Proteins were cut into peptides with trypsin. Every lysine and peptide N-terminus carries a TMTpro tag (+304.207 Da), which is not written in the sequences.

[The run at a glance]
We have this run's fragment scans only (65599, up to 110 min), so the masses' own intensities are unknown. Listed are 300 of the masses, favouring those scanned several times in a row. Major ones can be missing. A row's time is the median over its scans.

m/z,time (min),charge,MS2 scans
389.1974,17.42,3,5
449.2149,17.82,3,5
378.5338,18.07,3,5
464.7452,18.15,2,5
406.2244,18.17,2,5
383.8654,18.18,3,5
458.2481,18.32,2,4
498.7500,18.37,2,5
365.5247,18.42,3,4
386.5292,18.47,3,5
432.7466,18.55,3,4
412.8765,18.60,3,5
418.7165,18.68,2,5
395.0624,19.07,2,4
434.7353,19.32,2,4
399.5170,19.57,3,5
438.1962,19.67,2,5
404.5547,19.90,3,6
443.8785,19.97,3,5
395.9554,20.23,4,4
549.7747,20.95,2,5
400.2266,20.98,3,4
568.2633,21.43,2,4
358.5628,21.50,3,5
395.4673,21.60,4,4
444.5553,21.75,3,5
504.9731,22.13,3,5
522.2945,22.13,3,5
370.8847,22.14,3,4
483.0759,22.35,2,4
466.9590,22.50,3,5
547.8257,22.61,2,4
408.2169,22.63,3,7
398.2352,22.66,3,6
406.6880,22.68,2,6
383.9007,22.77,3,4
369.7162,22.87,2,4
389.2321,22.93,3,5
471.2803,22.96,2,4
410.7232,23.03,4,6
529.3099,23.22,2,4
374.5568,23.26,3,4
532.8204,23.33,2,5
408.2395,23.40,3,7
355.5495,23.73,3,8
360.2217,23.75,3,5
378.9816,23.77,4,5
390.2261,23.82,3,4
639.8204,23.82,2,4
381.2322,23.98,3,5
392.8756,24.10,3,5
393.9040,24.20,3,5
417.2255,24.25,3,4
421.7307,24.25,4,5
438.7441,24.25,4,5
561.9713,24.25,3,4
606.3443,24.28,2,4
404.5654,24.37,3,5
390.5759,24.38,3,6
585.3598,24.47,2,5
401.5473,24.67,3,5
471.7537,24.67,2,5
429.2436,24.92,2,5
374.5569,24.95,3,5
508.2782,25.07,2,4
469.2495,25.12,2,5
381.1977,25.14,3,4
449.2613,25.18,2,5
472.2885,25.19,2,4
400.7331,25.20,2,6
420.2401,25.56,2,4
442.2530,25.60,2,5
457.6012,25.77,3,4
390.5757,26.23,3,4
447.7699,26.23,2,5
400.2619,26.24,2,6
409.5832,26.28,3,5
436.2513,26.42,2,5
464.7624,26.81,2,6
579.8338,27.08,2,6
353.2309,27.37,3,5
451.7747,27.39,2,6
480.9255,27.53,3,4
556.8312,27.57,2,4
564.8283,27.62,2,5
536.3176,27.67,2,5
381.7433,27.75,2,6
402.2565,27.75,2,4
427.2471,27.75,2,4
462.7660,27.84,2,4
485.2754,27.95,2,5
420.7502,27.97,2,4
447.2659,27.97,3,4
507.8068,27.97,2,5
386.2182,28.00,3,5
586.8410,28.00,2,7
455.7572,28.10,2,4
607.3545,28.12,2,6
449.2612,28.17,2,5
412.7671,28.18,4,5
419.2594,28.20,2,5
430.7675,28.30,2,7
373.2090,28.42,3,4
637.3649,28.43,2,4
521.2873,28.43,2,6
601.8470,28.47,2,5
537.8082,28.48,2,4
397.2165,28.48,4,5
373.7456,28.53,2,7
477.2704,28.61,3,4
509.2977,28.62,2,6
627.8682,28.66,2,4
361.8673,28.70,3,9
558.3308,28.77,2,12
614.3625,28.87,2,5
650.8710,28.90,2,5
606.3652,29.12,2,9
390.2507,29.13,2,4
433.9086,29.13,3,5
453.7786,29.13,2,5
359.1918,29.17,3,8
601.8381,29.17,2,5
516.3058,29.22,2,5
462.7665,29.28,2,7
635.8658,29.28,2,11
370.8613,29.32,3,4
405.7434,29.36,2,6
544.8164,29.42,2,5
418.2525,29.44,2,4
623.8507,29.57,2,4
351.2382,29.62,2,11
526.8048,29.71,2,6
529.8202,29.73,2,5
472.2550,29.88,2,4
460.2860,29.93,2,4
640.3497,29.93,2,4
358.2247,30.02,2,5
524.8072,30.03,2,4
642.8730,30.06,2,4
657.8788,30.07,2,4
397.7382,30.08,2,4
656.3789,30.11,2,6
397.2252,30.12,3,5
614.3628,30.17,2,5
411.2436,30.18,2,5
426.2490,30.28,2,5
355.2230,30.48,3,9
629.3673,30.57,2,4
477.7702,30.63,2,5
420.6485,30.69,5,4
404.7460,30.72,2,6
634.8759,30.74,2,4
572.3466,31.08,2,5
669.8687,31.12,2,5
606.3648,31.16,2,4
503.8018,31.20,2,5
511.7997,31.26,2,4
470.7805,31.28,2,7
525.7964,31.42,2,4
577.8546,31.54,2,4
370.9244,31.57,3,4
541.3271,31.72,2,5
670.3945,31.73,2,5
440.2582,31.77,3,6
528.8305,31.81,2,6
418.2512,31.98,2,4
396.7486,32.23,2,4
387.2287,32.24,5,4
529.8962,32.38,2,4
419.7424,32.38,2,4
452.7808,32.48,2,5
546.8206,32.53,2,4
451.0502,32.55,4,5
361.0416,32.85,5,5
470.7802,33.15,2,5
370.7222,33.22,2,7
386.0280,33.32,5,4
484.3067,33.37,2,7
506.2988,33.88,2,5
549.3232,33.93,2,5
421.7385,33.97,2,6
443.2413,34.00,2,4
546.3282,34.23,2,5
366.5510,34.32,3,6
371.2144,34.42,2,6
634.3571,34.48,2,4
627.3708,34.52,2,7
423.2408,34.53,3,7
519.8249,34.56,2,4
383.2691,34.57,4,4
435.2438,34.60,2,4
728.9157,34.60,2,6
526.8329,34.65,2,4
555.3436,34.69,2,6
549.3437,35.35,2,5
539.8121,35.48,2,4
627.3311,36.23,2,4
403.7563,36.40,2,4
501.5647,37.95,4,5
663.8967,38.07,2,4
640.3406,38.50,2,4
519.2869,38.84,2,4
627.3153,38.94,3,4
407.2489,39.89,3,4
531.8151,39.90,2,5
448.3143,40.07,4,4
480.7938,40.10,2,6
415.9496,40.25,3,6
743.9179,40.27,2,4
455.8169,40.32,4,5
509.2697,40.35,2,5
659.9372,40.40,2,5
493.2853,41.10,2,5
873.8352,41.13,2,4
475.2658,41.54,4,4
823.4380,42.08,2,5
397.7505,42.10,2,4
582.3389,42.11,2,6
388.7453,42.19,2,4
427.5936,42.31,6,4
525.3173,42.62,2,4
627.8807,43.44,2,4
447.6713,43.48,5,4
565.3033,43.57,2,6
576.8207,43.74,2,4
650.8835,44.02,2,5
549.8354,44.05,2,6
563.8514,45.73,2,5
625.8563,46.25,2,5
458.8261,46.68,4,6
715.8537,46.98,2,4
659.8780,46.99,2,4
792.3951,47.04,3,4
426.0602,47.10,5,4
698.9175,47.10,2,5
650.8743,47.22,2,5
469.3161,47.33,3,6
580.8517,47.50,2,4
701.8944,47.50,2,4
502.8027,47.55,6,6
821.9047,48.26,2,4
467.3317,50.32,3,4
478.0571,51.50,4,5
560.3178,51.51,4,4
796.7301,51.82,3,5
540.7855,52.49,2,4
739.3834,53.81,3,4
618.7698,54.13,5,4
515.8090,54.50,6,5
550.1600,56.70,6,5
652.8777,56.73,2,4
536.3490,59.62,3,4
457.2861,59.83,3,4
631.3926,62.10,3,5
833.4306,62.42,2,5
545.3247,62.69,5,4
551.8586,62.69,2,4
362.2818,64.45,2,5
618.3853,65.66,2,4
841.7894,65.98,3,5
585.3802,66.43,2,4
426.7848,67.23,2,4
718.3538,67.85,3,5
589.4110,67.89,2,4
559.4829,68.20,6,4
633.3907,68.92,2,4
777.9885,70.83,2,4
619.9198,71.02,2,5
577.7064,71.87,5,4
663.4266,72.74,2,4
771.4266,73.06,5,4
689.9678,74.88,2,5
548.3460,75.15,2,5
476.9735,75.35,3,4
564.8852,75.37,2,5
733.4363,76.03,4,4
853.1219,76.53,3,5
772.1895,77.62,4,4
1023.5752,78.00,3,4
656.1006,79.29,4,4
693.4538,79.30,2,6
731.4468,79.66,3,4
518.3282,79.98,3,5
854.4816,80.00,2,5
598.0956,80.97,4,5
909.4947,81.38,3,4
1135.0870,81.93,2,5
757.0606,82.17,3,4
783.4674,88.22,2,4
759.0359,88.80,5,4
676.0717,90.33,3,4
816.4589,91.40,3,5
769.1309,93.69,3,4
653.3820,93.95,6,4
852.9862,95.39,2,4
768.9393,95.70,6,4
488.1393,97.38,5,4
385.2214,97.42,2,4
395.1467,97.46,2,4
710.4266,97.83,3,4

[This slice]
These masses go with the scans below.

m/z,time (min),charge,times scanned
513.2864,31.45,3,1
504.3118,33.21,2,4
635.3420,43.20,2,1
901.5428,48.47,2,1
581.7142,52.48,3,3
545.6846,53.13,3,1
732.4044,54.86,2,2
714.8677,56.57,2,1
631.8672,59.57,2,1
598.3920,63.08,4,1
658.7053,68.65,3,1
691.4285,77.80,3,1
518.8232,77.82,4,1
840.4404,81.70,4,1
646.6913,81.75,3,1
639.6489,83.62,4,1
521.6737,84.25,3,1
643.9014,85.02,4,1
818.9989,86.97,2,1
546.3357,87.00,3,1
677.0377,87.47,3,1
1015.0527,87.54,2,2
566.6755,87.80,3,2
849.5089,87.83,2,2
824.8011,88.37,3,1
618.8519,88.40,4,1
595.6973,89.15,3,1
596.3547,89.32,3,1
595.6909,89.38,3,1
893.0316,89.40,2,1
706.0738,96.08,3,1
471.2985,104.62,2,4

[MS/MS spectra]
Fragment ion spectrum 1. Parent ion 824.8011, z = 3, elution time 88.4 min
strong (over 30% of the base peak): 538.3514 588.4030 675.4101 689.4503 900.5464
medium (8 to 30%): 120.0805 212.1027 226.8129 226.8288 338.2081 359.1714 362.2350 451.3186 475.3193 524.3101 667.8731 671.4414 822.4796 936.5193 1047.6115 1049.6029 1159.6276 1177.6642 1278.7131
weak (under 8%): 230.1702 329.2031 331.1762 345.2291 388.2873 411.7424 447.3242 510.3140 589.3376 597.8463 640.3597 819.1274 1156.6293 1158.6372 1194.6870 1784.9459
Plausible peptides:
- GILTPNFFTGALNFHSK (firm, 99%)
Interpreted peaks:
m/z 451.3186: y1
m/z 538.3514: y2
m/z 675.4101: y3
m/z 338.2081: y3²⁺
m/z 822.4796: y4
m/z 411.7424: y4²⁺
m/z 936.5193: y5
m/z 1049.6029: y6
m/z 1177.6642: y8
m/z 589.3376: y8²⁺
m/z 1278.7131: y9
m/z 362.2350: b1
m/z 475.3193: b2
m/z 588.4030: b3
m/z 689.4503: b4
m/z 900.5464: b6
m/z 1047.6115: b7
m/z 1194.6870: b8
m/z 329.2031: y3-H2O²⁺
m/z 671.4414: b4-H2O
m/z 447.3242: a2
m/z 819.1274: p-NH3³⁺
m/z 212.1027: internal PN
m/z 359.1714: internal PNF
m/z 120.0805: F immonium

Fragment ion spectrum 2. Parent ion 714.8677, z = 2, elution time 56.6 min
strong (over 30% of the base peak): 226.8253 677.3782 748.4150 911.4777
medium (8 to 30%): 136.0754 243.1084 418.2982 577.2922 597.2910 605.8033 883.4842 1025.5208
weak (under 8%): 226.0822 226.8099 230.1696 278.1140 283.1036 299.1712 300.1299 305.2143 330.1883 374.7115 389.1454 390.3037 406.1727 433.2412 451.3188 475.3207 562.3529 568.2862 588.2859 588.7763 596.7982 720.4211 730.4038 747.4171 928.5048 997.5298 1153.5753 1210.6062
Plausible peptides:
- IGSDAYNQGLS (firm, 99%)
Interpreted peaks:
m/z 418.2982: b1
m/z 475.3207: b2
m/z 562.3529: b3
m/z 677.3782: b4
m/z 748.4150: b5
m/z 911.4777: b6
m/z 1025.5208: b7
m/z 1153.5753: b8
m/z 1210.6062: b9
m/z 730.4038: b5-H2O
m/z 390.3037: a1
m/z 720.4211: a5
m/z 883.4842: a6
m/z 997.5298: a7
m/z 243.1084: internal NQ
m/z 278.1140: internal YN
m/z 299.1712: internal QGL
m/z 300.1299: internal NQG
m/z 406.1727: internal YNQ
m/z 136.0754: Y immonium
m/z 305.2143: tag ion

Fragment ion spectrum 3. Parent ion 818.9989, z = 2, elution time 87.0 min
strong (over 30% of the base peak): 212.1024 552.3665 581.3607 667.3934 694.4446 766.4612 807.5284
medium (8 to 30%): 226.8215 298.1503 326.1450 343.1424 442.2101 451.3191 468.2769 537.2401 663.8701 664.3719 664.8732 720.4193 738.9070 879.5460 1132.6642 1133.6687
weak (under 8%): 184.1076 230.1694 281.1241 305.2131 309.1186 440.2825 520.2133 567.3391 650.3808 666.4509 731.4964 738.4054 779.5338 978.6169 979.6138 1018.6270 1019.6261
Plausible peptides:
- LSLLWPDGK (fair, 65%)
Interpreted peaks:
m/z 451.3191: y1
m/z 720.4193: y4
m/z 1132.6642: y7
m/z 731.4964: b4
m/z 305.2131: tag ion
Probable second peptide in the scan: YLLLPNNPNMVIVDTK [z=3] - y2 552.3665, b2 581.3607, y3 667.3934, b3 694.4446, y4 766.4612, b4 807.5284, y5 879.5460, y6 978.6169, b6 1018.6270

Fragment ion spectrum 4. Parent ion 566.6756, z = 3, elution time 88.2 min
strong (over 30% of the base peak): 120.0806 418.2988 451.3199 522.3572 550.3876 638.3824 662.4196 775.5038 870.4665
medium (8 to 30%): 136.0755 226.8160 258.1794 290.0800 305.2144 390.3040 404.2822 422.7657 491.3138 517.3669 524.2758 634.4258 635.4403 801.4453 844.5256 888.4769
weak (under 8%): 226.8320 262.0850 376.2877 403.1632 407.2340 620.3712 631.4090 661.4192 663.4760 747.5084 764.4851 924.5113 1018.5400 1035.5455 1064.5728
Plausible peptides:
- VSFYSFIVK (firm, 99%)
Interpreted peaks:
m/z 451.3199: y1
m/z 550.3876: y2
m/z 663.4760: y3
m/z 404.2822: b1
m/z 491.3138: b2
m/z 638.3824: b3
m/z 801.4453: b4
m/z 888.4769: b5
m/z 1035.5455: b6
m/z 620.3712: b3-H2O
m/z 870.4665: b5-H2O
m/z 376.2877: a1
m/z 120.0806: F immonium
m/z 136.0755: Y immonium
m/z 305.2144: tag ion

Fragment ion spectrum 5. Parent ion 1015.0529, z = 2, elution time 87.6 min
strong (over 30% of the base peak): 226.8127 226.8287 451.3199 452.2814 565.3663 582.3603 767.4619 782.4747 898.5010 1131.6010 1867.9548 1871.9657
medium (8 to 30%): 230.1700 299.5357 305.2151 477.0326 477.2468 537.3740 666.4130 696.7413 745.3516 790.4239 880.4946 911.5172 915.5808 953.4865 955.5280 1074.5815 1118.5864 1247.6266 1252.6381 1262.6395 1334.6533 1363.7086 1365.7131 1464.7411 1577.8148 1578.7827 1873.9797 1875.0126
Plausible peptides:
- FLTTMGYESLMK (firm, 99%)
Interpreted peaks:
m/z 451.3199: y1
m/z 582.3603: y2
m/z 782.4747: y4
m/z 911.5172: y5
m/z 1074.5815: y6
m/z 1131.6010: y7
m/z 1262.6395: y8
m/z 1464.7411: y10
m/z 1577.8148: y11
m/z 452.2814: b1
m/z 565.3663: b2
m/z 666.4130: b3
m/z 767.4619: b4
m/z 898.5010: b5
m/z 955.5280: b6
m/z 1118.5864: b7
m/z 1247.6266: b8
m/z 1334.6533: b9
m/z 1578.7827: b11
m/z 880.4946: b5-H2O
m/z 537.3740: a2
m/z 305.2151: tag ion

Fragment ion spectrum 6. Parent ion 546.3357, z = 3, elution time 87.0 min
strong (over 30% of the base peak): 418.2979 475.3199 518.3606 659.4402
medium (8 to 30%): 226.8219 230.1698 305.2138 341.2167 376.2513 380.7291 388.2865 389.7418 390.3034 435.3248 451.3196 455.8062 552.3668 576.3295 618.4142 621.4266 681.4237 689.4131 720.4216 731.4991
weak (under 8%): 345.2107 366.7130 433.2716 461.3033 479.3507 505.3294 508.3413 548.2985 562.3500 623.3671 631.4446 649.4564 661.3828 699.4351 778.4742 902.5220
Plausible peptides:
- LSLLWPDGK (firm, 98%)
Interpreted peaks:
m/z 451.3196: y1
m/z 508.3413: y2
m/z 623.3671: y3
m/z 720.4216: y4
m/z 418.2979: b1
m/z 505.3294: b2
m/z 618.4142: b3
m/z 731.4991: b4
m/z 390.3034: a1
m/z 305.2138: tag ion

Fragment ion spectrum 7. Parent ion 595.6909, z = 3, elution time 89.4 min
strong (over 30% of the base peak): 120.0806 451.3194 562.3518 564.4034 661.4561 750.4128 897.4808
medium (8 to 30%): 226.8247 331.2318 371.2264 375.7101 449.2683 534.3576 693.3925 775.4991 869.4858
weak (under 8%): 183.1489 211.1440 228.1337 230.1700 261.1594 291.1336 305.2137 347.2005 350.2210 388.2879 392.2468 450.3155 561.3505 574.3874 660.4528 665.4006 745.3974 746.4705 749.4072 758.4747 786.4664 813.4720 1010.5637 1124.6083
Plausible peptides:
- SGLMGFLNPLK (firm, 99%)
Interpreted peaks:
m/z 451.3194: y1
m/z 564.4034: y2
m/z 661.4561: y3
m/z 331.2318: y3²⁺
m/z 775.4991: y4
m/z 392.2468: b1
m/z 449.2683: b2
m/z 562.3518: b3
m/z 693.3925: b4
m/z 750.4128: b5
m/z 897.4808: b6
m/z 1010.5637: b7
m/z 1124.6083: b8
m/z 758.4747: y4-NH3
m/z 534.3576: a3
m/z 665.4006: a4
m/z 869.4858: a6
m/z 183.1489: internal PL-CO
m/z 211.1440: internal PL
m/z 228.1337: internal LN
m/z 261.1594: internal FL
m/z 120.0806: F immonium
m/z 305.2137: tag ion

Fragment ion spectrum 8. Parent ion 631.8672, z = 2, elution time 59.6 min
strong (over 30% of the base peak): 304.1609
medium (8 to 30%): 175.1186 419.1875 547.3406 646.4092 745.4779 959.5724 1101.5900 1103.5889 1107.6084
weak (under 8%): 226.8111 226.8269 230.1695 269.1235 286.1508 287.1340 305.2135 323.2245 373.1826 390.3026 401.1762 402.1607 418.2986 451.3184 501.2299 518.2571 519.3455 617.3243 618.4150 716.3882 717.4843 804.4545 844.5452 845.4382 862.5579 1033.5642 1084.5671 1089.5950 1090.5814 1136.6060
Plausible peptides:
- LEVVVN(deam)ER (firm, 99%)
Interpreted peaks:
m/z 175.1186: y1
m/z 304.1609: y2
m/z 419.1875: y3
m/z 518.2571: y4
m/z 617.3243: y5
m/z 716.3882: y6
m/z 845.4382: y7
m/z 418.2986: b1
m/z 547.3406: b2
m/z 646.4092: b3
m/z 745.4779: b4
m/z 844.5452: b5
m/z 959.5724: b6
m/z 286.1508: y2-H2O
m/z 287.1340: y2-NH3
m/z 401.1762: y3-H2O
m/z 402.1607: y3-NH3
m/z 501.2299: y4-NH3
m/z 390.3026: a1
m/z 519.3455: a2
m/z 618.4150: a3
m/z 717.4843: a4
m/z 305.2135: tag ion

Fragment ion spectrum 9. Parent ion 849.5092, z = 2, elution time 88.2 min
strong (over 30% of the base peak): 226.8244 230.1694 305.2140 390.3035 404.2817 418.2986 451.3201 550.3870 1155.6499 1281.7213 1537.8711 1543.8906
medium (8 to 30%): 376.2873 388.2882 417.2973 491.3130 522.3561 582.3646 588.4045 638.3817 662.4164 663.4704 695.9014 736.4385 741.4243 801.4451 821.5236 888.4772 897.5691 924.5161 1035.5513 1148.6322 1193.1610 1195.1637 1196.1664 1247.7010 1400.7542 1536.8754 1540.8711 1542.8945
The same neutral mass as scan 4, at another charge and at about the same time. The peaks in common include scan 4's b2, b3, b4, b5, b6, y1, y2 and y3.
Plausible peptides:
- VSFYSFIVK (firm, 99%)
Interpreted peaks:
m/z 451.3201: y1
m/z 550.3870: y2
m/z 663.4704: y3
m/z 897.5691: y5
m/z 404.2817: b1
m/z 491.3130: b2
m/z 638.3817: b3
m/z 801.4451: b4
m/z 888.4772: b5
m/z 1035.5513: b6
m/z 1148.6322: b7
m/z 1247.7010: b8
m/z 376.2873: a1
m/z 305.2140: tag ion

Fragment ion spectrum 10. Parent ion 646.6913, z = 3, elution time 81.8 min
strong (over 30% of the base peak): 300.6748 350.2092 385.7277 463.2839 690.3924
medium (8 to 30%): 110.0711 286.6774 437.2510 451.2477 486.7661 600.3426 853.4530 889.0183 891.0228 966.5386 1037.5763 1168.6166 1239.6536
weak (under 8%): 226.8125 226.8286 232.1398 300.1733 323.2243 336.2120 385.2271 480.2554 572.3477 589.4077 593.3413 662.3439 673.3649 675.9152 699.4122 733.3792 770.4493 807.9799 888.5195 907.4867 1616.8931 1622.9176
Plausible peptides:
- SAHVAMALYPLSAFR (firm, 99%)
Interpreted peaks:
m/z 480.2554: y4
m/z 593.3413: y5
m/z 690.3924: y6
m/z 853.4530: y7
m/z 966.5386: y8
m/z 1037.5763: y9
m/z 1168.6166: y10
m/z 1239.6536: y11
m/z 463.2839: b2
m/z 600.3426: b3
m/z 300.6748: b3²⁺
m/z 699.4122: b4
m/z 350.2092: b4²⁺
m/z 770.4493: b5
m/z 385.7277: b5²⁺
m/z 451.2477: b6²⁺
m/z 486.7661: b7²⁺
m/z 673.3649: b10²⁺
m/z 572.3477: a3
m/z 110.0711: H immonium

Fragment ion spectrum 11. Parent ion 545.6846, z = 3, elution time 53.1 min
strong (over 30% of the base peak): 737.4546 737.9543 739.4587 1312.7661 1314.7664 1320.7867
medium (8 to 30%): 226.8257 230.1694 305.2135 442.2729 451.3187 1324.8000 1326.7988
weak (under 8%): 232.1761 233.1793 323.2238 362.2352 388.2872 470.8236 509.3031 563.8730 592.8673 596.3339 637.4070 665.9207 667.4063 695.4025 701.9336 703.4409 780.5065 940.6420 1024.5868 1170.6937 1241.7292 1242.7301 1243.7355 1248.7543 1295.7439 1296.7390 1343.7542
Plausible peptides:
- GFSVGKK (good, 90%)
Interpreted peaks:
m/z 451.3187: y1
m/z 940.6420: y3
m/z 470.8236: y3²⁺
m/z 563.8730: y5²⁺
m/z 637.4070: y6²⁺
m/z 362.2352: b1
m/z 509.3031: b2
m/z 596.3339: b3
m/z 695.4025: b4
m/z 592.8673: b6²⁺
m/z 667.4063: a4
m/z 305.2135: tag ion

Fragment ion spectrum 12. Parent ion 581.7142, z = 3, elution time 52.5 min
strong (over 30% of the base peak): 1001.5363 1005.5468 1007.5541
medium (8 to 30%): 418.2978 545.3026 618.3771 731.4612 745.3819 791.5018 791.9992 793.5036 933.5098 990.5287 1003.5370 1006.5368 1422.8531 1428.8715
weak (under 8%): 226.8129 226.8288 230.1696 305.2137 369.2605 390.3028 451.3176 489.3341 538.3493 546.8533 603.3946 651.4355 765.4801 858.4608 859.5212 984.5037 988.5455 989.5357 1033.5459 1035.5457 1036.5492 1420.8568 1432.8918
Plausible peptides:
- KLQNLSK (good, 90%)
Interpreted peaks:
m/z 451.3176: y1
m/z 538.3493: y2
m/z 651.4355: y3
m/z 765.4801: y4
m/z 369.2605: b1²⁺
m/z 546.8533: b4²⁺
m/z 603.3946: b5²⁺
m/z 305.2137: tag ion

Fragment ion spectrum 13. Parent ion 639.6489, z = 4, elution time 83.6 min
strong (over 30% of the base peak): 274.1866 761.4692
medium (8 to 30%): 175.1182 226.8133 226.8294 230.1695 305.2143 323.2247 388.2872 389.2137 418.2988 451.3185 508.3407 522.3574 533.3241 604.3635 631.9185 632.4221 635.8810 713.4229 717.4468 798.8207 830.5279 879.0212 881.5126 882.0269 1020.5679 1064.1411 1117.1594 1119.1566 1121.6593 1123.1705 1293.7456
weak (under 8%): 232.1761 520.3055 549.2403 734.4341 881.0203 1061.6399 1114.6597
Plausible peptides:
- IDAIIKPFKLDDVR (firm, 99%)
Interpreted peaks:
m/z 175.1182: y1
m/z 274.1866: y2
m/z 389.2137: y3
m/z 1293.7456: y8
m/z 418.2988: b1
m/z 533.3241: b2
m/z 604.3635: b3
m/z 717.4468: b4
m/z 830.5279: b5
m/z 631.9185: b6²⁺
m/z 761.4692: b12³⁺
m/z 1020.5679: internal PFKLDD
m/z 305.2143: tag ion
m/z 632.4221: b6²⁺+i

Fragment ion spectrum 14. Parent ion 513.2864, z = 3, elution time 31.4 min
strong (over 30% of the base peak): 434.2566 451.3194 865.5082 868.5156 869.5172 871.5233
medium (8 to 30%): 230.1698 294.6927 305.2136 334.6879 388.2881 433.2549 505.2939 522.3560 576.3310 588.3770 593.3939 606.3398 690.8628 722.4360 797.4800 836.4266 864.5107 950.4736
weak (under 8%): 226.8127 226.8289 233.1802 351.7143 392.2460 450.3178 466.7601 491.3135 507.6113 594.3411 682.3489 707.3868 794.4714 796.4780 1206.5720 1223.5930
Plausible peptides:
- SVDTENHK (firm, 99%)
Interpreted peaks:
m/z 451.3194: y1
m/z 588.3770: y2
m/z 294.6927: y2²⁺
m/z 351.7143: y3²⁺
m/z 466.7601: y5²⁺
m/z 392.2460: b1
m/z 491.3135: b2
m/z 606.3398: b3
m/z 707.3868: b4
m/z 836.4266: b5
m/z 950.4736: b6
m/z 507.6113: p-NH3³⁺
m/z 305.2136: tag ion

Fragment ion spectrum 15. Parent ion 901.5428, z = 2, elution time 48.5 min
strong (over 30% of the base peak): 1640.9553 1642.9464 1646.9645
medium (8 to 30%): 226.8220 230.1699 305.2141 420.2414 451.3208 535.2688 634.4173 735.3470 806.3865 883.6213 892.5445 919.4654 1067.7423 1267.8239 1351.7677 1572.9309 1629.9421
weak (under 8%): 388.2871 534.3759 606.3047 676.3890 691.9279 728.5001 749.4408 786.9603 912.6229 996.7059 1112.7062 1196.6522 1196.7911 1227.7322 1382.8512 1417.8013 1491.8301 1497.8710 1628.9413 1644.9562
Plausible peptides:
- DDAEALKK (firm, 99%)
Interpreted peaks:
m/z 451.3208: y1
m/z 883.6213: y2
m/z 996.7059: y3
m/z 1067.7423: y4
m/z 534.3759: y4²⁺
m/z 1196.7911: y5
m/z 1267.8239: y6
m/z 634.4173: y6²⁺
m/z 1382.8512: y7
m/z 691.9279: y7²⁺
m/z 420.2414: b1
m/z 535.2688: b2
m/z 606.3047: b3
m/z 735.3470: b4
m/z 806.3865: b5
m/z 919.4654: b6
m/z 1351.7677: b7
m/z 676.3890: b7²⁺
m/z 892.5445: p-H2O²⁺
m/z 305.2141: tag ion

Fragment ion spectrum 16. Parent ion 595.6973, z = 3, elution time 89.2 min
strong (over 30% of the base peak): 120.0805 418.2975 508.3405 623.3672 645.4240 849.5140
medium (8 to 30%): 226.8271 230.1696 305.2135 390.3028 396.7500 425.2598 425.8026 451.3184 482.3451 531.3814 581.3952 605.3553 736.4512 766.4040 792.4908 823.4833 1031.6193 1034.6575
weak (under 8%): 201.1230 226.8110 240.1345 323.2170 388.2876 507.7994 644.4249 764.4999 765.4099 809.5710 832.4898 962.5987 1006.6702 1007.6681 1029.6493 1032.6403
Plausible peptides:
- LLNFGLSLDGK (firm, 99%)
Interpreted peaks:
m/z 451.3184: y1
m/z 508.3405: y2
m/z 623.3672: y3
m/z 736.4512: y4
m/z 823.4833: y5
m/z 418.2975: b1
m/z 531.3814: b2
m/z 645.4240: b3
m/z 792.4908: b4
m/z 849.5140: b5
m/z 962.5987: b6
m/z 605.3553: y3-H2O
m/z 832.4898: b5-NH3
m/z 1031.6193: b7-H2O
m/z 390.3028: a1
m/z 764.4999: a4
m/z 201.1230: internal LS
m/z 120.0805: F immonium
m/z 305.2135: tag ion

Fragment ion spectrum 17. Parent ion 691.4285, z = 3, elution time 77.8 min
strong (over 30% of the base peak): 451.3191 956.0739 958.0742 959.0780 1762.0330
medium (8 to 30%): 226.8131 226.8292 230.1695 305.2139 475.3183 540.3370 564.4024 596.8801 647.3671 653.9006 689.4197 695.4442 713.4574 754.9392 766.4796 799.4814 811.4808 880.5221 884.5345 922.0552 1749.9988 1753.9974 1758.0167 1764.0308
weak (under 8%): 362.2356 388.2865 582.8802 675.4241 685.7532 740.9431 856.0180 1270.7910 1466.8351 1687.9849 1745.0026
Plausible peptides:
- GIGDKINAMLK (firm, 99%)
Interpreted peaks:
m/z 451.3191: y1
m/z 564.4024: y2
m/z 695.4442: y3
m/z 766.4796: y4
m/z 880.5221: y5
m/z 713.4574: y7²⁺
m/z 799.4814: y9²⁺
m/z 856.0180: y10²⁺
m/z 362.2356: b1
m/z 475.3183: b2
m/z 647.3671: b4
m/z 540.3370: b5²⁺
m/z 596.8801: b6²⁺
m/z 653.9006: b7²⁺
m/z 689.4197: b8²⁺
m/z 754.9392: b9²⁺
m/z 811.4808: b10²⁺
m/z 685.7532: p-NH3³⁺
m/z 305.2139: tag ion

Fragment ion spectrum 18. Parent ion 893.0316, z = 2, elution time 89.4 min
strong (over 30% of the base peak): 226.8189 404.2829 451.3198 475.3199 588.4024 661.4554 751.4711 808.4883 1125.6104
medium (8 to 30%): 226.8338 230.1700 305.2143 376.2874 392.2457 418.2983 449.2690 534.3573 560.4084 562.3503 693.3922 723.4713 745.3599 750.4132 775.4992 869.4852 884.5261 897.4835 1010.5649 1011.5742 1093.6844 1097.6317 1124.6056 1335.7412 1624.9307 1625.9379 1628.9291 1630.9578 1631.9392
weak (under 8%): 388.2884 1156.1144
Same neutral mass as scan 7, at another charge and at about the same time. Shared peaks include scan 7's b4, b5, b6, b7, b8, y1, y3 and y4.
Plausible peptides:
- SGLMGFLNPLK (firm, 99%)
Interpreted peaks:
m/z 451.3198: y1
m/z 661.4554: y3
m/z 775.4992: y4
m/z 392.2457: b1
m/z 449.2690: b2
m/z 562.3503: b3
m/z 693.3922: b4
m/z 750.4132: b5
m/z 897.4835: b6
m/z 1010.5649: b7
m/z 1124.6056: b8
m/z 534.3573: a3
m/z 869.4852: a6
m/z 884.5261: p-NH3²⁺
m/z 305.2143: tag ion
m/z 1011.5742: b7+i

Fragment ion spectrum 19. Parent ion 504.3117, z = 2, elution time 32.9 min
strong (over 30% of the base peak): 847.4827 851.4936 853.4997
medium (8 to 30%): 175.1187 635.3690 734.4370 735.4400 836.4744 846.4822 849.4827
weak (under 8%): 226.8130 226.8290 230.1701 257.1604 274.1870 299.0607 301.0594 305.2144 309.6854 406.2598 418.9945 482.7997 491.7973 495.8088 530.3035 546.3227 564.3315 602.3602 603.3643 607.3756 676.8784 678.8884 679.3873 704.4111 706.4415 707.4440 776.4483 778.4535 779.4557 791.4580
Plausible peptides:
- TGTAVVR (firm, 98%)
Interpreted peaks:
m/z 175.1187: y1
m/z 274.1870: y2
m/z 602.3602: y6
m/z 406.2598: b1
m/z 564.3315: b3
m/z 635.3690: b4
m/z 734.4370: b5
m/z 257.1604: y2-NH3
m/z 546.3227: b3-H2O
m/z 607.3756: a4
m/z 706.4415: a5
m/z 305.2144: tag ion

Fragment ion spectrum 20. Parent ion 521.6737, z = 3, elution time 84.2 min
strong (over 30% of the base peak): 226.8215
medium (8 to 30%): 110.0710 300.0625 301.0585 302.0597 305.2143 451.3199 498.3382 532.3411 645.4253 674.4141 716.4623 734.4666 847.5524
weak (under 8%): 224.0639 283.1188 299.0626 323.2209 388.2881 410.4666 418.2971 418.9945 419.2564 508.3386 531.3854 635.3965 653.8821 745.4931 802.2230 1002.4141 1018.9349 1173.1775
Plausible peptides:
- NLLAIVHPILR (firm, 99%)
Interpreted peaks:
m/z 498.3382: y4
m/z 635.3965: y5
m/z 734.4666: y6
m/z 847.5524: y7
m/z 419.2564: b1
m/z 532.3411: b2
m/z 645.4253: b3
m/z 716.4623: b4
m/z 110.0710: H immonium
m/z 305.2143: tag ion

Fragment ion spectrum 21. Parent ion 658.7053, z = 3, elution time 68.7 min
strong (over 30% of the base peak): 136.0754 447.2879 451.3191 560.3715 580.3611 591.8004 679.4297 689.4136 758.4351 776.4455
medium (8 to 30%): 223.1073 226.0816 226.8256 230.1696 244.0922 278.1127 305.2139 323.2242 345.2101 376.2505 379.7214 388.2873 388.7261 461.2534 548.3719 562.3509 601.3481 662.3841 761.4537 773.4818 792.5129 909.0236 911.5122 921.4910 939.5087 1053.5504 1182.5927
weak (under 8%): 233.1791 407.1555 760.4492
Plausible peptides:
- AAIESYNEIVEK (firm, 99%)
Interpreted peaks:
m/z 451.3191: y1
m/z 580.3611: y2
m/z 679.4297: y3
m/z 792.5129: y4
m/z 376.2505: b1
m/z 447.2879: b2
m/z 560.3715: b3
m/z 689.4136: b4
m/z 776.4455: b5
m/z 939.5087: b6
m/z 1053.5504: b7
m/z 1182.5927: b8
m/z 562.3509: y2-H2O
m/z 758.4351: b5-H2O
m/z 921.4910: b6-H2O
m/z 911.5122: a6
m/z 226.0816: internal NE-H2O
m/z 244.0922: internal NE
m/z 278.1127: internal YN
m/z 407.1555: internal YNE
m/z 136.0754: Y immonium
m/z 305.2139: tag ion

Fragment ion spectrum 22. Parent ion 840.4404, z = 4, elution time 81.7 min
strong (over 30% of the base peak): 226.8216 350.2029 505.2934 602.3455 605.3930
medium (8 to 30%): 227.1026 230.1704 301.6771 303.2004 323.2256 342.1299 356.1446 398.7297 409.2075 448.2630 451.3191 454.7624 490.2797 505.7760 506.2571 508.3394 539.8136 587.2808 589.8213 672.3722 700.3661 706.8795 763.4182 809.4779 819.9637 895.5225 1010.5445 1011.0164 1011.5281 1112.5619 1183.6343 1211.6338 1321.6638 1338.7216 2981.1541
Plausible peptides:
- AEPPPVDVSAAPPSTGFLPTEMEEPGK (good, 90%)
Interpreted peaks:
m/z 451.3191: y1
m/z 508.3394: y2
m/z 605.3930: y3
m/z 303.2004: y3²⁺
m/z 1321.6638: y9
m/z 1011.0164: y16²⁺
m/z 505.2934: b2
m/z 602.3455: b3
m/z 895.5225: b6
m/z 1010.5445: b7
m/z 1338.7216: b11
m/z 356.1446: internal EEP
m/z 409.2075: internal PPVD
m/z 506.2571: internal PPPVD
m/z 587.2808: internal PPSTGF

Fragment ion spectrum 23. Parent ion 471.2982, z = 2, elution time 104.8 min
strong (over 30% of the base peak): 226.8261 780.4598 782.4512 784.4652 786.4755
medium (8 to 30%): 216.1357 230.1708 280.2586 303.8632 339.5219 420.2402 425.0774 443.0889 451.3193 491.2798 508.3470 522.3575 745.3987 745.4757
Plausible peptides: unknown

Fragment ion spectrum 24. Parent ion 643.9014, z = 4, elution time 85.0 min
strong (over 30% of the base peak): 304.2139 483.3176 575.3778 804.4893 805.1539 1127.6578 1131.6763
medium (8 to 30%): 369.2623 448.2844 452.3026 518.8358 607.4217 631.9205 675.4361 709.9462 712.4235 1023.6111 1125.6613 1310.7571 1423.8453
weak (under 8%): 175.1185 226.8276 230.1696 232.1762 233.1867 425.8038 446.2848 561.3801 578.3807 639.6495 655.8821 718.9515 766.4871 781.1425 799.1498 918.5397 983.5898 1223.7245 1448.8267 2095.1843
Plausible peptides:
- KIDAIISSLSITDKR (firm, 99%)
Interpreted peaks:
m/z 175.1185: y1
m/z 607.4217: y2
m/z 304.2139: y2²⁺
m/z 1023.6111: y6
m/z 1223.7245: y8
m/z 1310.7571: y9
m/z 655.8821: y9²⁺
m/z 1423.8453: y10
m/z 712.4235: y10²⁺
m/z 804.4893: y12²⁺
m/z 918.5397: y14²⁺
m/z 369.2623: b1²⁺
m/z 425.8038: b2²⁺
m/z 483.3176: b3²⁺
m/z 518.8358: b4²⁺
m/z 575.3778: b5²⁺
m/z 631.9205: b6²⁺
m/z 675.4361: b7²⁺
m/z 718.9515: b8²⁺
m/z 983.5898: b13²⁺
m/z 709.9462: b8-H2O²⁺
m/z 766.4871: b9-H2O²⁺
m/z 639.6495: p-NH3⁴⁺

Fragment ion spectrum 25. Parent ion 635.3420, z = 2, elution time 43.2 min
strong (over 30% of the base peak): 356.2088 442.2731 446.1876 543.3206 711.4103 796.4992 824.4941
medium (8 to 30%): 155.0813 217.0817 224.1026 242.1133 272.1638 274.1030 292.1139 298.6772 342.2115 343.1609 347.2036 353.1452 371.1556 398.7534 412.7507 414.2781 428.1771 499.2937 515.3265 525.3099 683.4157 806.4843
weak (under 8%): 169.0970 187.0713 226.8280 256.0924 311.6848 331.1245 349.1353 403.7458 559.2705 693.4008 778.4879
Plausible peptides:
- HTPALPGSEG (firm, 99%)
Interpreted peaks:
m/z 292.1139: y3
m/z 349.1353: y4
m/z 446.1876: y5
m/z 559.2705: y6
m/z 442.2731: b1
m/z 543.3206: b2
m/z 711.4103: b4
m/z 824.4941: b5
m/z 412.7507: b5²⁺
m/z 187.0713: y2-H2O
m/z 274.1030: y3-H2O
m/z 331.1245: y4-H2O
m/z 428.1771: y5-H2O
m/z 525.3099: b2-H2O
m/z 693.4008: b4-H2O
m/z 806.4843: b5-H2O
m/z 403.7458: b5-H2O²⁺
m/z 414.2781: a1
m/z 515.3265: a2
m/z 683.4157: a4
m/z 796.4992: a5
m/z 155.0813: internal PG
m/z 169.0970: internal PA
m/z 217.0817: internal SE
m/z 224.1026: internal PGS-H2O
m/z 242.1133: internal PGS
m/z 371.1556: internal PGSE

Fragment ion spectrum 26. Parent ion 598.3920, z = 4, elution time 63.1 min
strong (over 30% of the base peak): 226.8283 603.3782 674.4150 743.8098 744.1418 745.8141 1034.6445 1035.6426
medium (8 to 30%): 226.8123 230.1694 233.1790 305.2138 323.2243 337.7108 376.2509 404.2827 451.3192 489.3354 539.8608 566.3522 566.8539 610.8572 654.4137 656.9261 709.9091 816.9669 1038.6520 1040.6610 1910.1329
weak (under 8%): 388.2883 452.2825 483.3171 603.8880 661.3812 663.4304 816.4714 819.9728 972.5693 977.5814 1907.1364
Plausible peptides:
- VKELGATLSKK (tentative, 45%)
- VKEIGATLSKK (tentative, 45%)
Mass alone cannot separate the I and L versions.
Interpreted peaks for the first candidate:
m/z 451.3192: y1
m/z 656.9261: y7²⁺
m/z 404.2827: b1
m/z 483.3171: b3²⁺
m/z 539.8608: b4²⁺
m/z 603.8880: b6²⁺
m/z 654.4137: b7²⁺
m/z 305.2138: tag ion

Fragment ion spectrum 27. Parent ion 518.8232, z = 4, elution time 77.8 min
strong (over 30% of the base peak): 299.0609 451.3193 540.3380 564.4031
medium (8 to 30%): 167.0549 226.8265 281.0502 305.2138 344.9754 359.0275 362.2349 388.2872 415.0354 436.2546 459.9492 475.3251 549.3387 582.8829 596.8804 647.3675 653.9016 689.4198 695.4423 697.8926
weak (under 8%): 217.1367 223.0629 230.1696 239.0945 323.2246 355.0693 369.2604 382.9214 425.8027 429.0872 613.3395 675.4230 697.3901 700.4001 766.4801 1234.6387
The same neutral mass as scan 17, in a different charge state and at about the same time. Shared peaks include that scan's b5²⁺, b6²⁺, b7²⁺, b8²⁺, y1, y2, y3 and y4.
Plausible peptides:
- GIGDKINAMLK (firm, 99%)
Interpreted peaks:
m/z 451.3193: y1
m/z 564.4031: y2
m/z 695.4423: y3
m/z 766.4801: y4
m/z 362.2349: b1
m/z 647.3675: b4
m/z 540.3380: b5²⁺
m/z 596.8804: b6²⁺
m/z 653.9016: b7²⁺
m/z 689.4198: b8²⁺
m/z 305.2138: tag ion

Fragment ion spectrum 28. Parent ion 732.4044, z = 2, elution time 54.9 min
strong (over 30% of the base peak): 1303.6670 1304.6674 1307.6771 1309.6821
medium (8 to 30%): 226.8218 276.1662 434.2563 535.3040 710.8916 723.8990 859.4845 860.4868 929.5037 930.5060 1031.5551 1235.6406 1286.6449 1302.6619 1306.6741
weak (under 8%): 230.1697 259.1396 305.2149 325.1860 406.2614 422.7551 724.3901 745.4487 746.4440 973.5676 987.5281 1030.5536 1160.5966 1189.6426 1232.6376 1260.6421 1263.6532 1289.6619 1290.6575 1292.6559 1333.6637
Plausible peptides:
- ETPLNLSETR (firm, 99%)
Interpreted peaks:
m/z 276.1662: y2
m/z 929.5037: y8
m/z 1030.5536: y9
m/z 434.2563: b1
m/z 535.3040: b2
m/z 859.4845: b5
m/z 259.1396: y2-NH3
m/z 406.2614: a1
m/z 305.2149: tag ion
m/z 860.4868: b5+i

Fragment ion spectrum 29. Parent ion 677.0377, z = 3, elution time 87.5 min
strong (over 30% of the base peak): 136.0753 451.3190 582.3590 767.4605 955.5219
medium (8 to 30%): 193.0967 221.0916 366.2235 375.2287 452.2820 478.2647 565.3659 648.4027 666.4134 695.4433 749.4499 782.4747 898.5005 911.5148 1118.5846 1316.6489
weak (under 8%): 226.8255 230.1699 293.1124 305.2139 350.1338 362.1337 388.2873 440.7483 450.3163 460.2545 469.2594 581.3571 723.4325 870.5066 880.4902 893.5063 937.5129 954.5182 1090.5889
Same neutral mass as scan 5, at another charge and at about the same time. Shared peaks include scan 5's b4, b5, b6, b7, y1, y2, y4 and y5.
Plausible peptides:
- FLTTMGYESLMK (firm, 99%)
Interpreted peaks:
m/z 451.3190: y1
m/z 582.3590: y2
m/z 695.4433: y3
m/z 782.4747: y4
m/z 911.5148: y5
m/z 452.2820: b1
m/z 565.3659: b2
m/z 666.4134: b3
m/z 767.4605: b4
m/z 898.5005: b5
m/z 955.5219: b6
m/z 1118.5846: b7
m/z 893.5063: y5-H2O
m/z 648.4027: b3-H2O
m/z 749.4499: b4-H2O
m/z 880.4902: b5-H2O
m/z 937.5129: b6-H2O
m/z 1316.6489: b9-H2O
m/z 870.5066: a5
m/z 1090.5889: a7
m/z 193.0967: internal GY-CO
m/z 221.0916: internal GY
m/z 293.1124: internal YE
m/z 350.1338: internal GYE
m/z 136.0753: Y immonium
m/z 305.2139: tag ion

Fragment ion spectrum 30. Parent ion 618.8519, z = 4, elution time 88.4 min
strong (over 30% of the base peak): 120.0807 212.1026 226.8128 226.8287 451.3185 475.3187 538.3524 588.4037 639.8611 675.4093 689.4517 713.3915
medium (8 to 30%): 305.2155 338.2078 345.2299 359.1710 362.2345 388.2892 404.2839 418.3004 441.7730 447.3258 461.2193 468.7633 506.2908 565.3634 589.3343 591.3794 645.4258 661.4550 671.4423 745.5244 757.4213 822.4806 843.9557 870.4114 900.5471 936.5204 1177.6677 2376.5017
The same neutral mass as scan 1, at another charge and at about the same time. Shared peaks include scan 1's y1, y2, y3, y3²⁺, y4, y5, y8 and y8²⁺.
Plausible peptides:
- GILTPNFFTGALNFHSK (firm, 99%)
Interpreted peaks:
m/z 451.3185: y1
m/z 538.3524: y2
m/z 675.4093: y3
m/z 338.2078: y3²⁺
m/z 822.4806: y4
m/z 936.5204: y5
m/z 468.7633: y5²⁺
m/z 1177.6677: y8
m/z 589.3343: y8²⁺
m/z 639.8611: y9²⁺
m/z 713.3915: y10²⁺
m/z 843.9557: y12²⁺
m/z 362.2345: b1
m/z 475.3187: b2
m/z 588.4037: b3
m/z 689.4517: b4
m/z 900.5471: b6
m/z 671.4423: b4-H2O
m/z 447.3258: a2
m/z 661.4550: a4
m/z 212.1026: internal PN
m/z 359.1710: internal PNF
m/z 120.0807: F immonium
m/z 305.2155: tag ion

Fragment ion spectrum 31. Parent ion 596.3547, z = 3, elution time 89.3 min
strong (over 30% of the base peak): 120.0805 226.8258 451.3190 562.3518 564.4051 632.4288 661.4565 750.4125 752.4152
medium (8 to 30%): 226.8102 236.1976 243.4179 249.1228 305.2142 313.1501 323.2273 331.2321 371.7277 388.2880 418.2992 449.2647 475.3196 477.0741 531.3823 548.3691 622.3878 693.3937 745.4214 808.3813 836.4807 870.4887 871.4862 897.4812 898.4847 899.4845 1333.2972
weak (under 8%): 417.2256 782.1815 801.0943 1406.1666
Plausible peptides:
- SGLMGFLN(deam)PLK selected as M+1 (good, 85%)
Interpreted peaks:
m/z 451.3190: y1
m/z 564.4051: y2
m/z 661.4565: y3
m/z 331.2321: y3²⁺
m/z 449.2647: b2
m/z 562.3518: b3
m/z 693.3937: b4
m/z 750.4125: b5
m/z 897.4812: b6
m/z 120.0805: F immonium
m/z 305.2142: tag ion
m/z 898.4847: b6+i

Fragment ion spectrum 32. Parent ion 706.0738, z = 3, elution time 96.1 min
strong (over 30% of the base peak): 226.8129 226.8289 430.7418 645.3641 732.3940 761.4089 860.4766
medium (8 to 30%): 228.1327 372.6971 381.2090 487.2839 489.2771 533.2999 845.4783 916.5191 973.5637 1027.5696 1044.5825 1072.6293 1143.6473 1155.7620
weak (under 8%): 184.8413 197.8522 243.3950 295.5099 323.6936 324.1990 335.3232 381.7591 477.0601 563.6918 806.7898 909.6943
Plausible peptides:
- GGNIDVLVQALSGVLNSR (firm, 99%)
Interpreted peaks:
m/z 489.2771: y4
m/z 645.3641: y6
m/z 732.3940: y7
m/z 845.4783: y8
m/z 916.5191: y9
m/z 1044.5825: y10
m/z 1143.6473: y11
m/z 533.2999: b3
m/z 761.4089: b5
m/z 860.4766: b6
m/z 973.5637: b7
m/z 1072.6293: b8
m/z 228.1327: internal NI

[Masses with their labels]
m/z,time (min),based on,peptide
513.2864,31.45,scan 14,SVDTENHK
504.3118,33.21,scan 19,TGTAVVR
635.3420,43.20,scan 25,HTPALPGSEG
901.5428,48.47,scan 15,DDAEALKK
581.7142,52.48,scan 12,KLQNLSK
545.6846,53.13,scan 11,GFSVGKK
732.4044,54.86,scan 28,ETPLNLSETR
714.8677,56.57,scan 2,IGSDAYNQGLS
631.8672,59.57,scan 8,LEVVVN(deam)ER
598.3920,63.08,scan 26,VKELGATLSKK (I or L uncertain)
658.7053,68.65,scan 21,AAIESYNEIVEK
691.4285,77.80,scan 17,GIGDKINAMLK
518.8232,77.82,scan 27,GIGDKINAMLK
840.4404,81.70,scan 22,AEPPPVDVSAAPPSTGFLPTEMEEPGK
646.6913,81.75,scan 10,SAHVAMALYPLSAFR
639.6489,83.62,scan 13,IDAIIKPFKLDDVR
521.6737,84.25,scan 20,NLLAIVHPILR
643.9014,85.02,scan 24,KIDAIISSLSITDKR
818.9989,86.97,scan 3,LSLLWPDGK (uncertain)
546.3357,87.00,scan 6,LSLLWPDGK
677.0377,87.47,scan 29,FLTTMGYESLMK
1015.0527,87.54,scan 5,FLTTMGYESLMK
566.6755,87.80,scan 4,VSFYSFIVK
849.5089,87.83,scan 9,VSFYSFIVK
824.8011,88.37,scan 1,GILTPNFFTGALNFHSK
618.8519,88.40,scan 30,GILTPNFFTGALNFHSK
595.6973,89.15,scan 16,LLNFGLSLDGK
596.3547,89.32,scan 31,SGLMGFLN(deam)PLK selected as M+1
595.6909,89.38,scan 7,SGLMGFLNPLK
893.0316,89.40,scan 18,SGLMGFLNPLK
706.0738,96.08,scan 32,GGNIDVLVQALSGVLNSR
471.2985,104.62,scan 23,unknown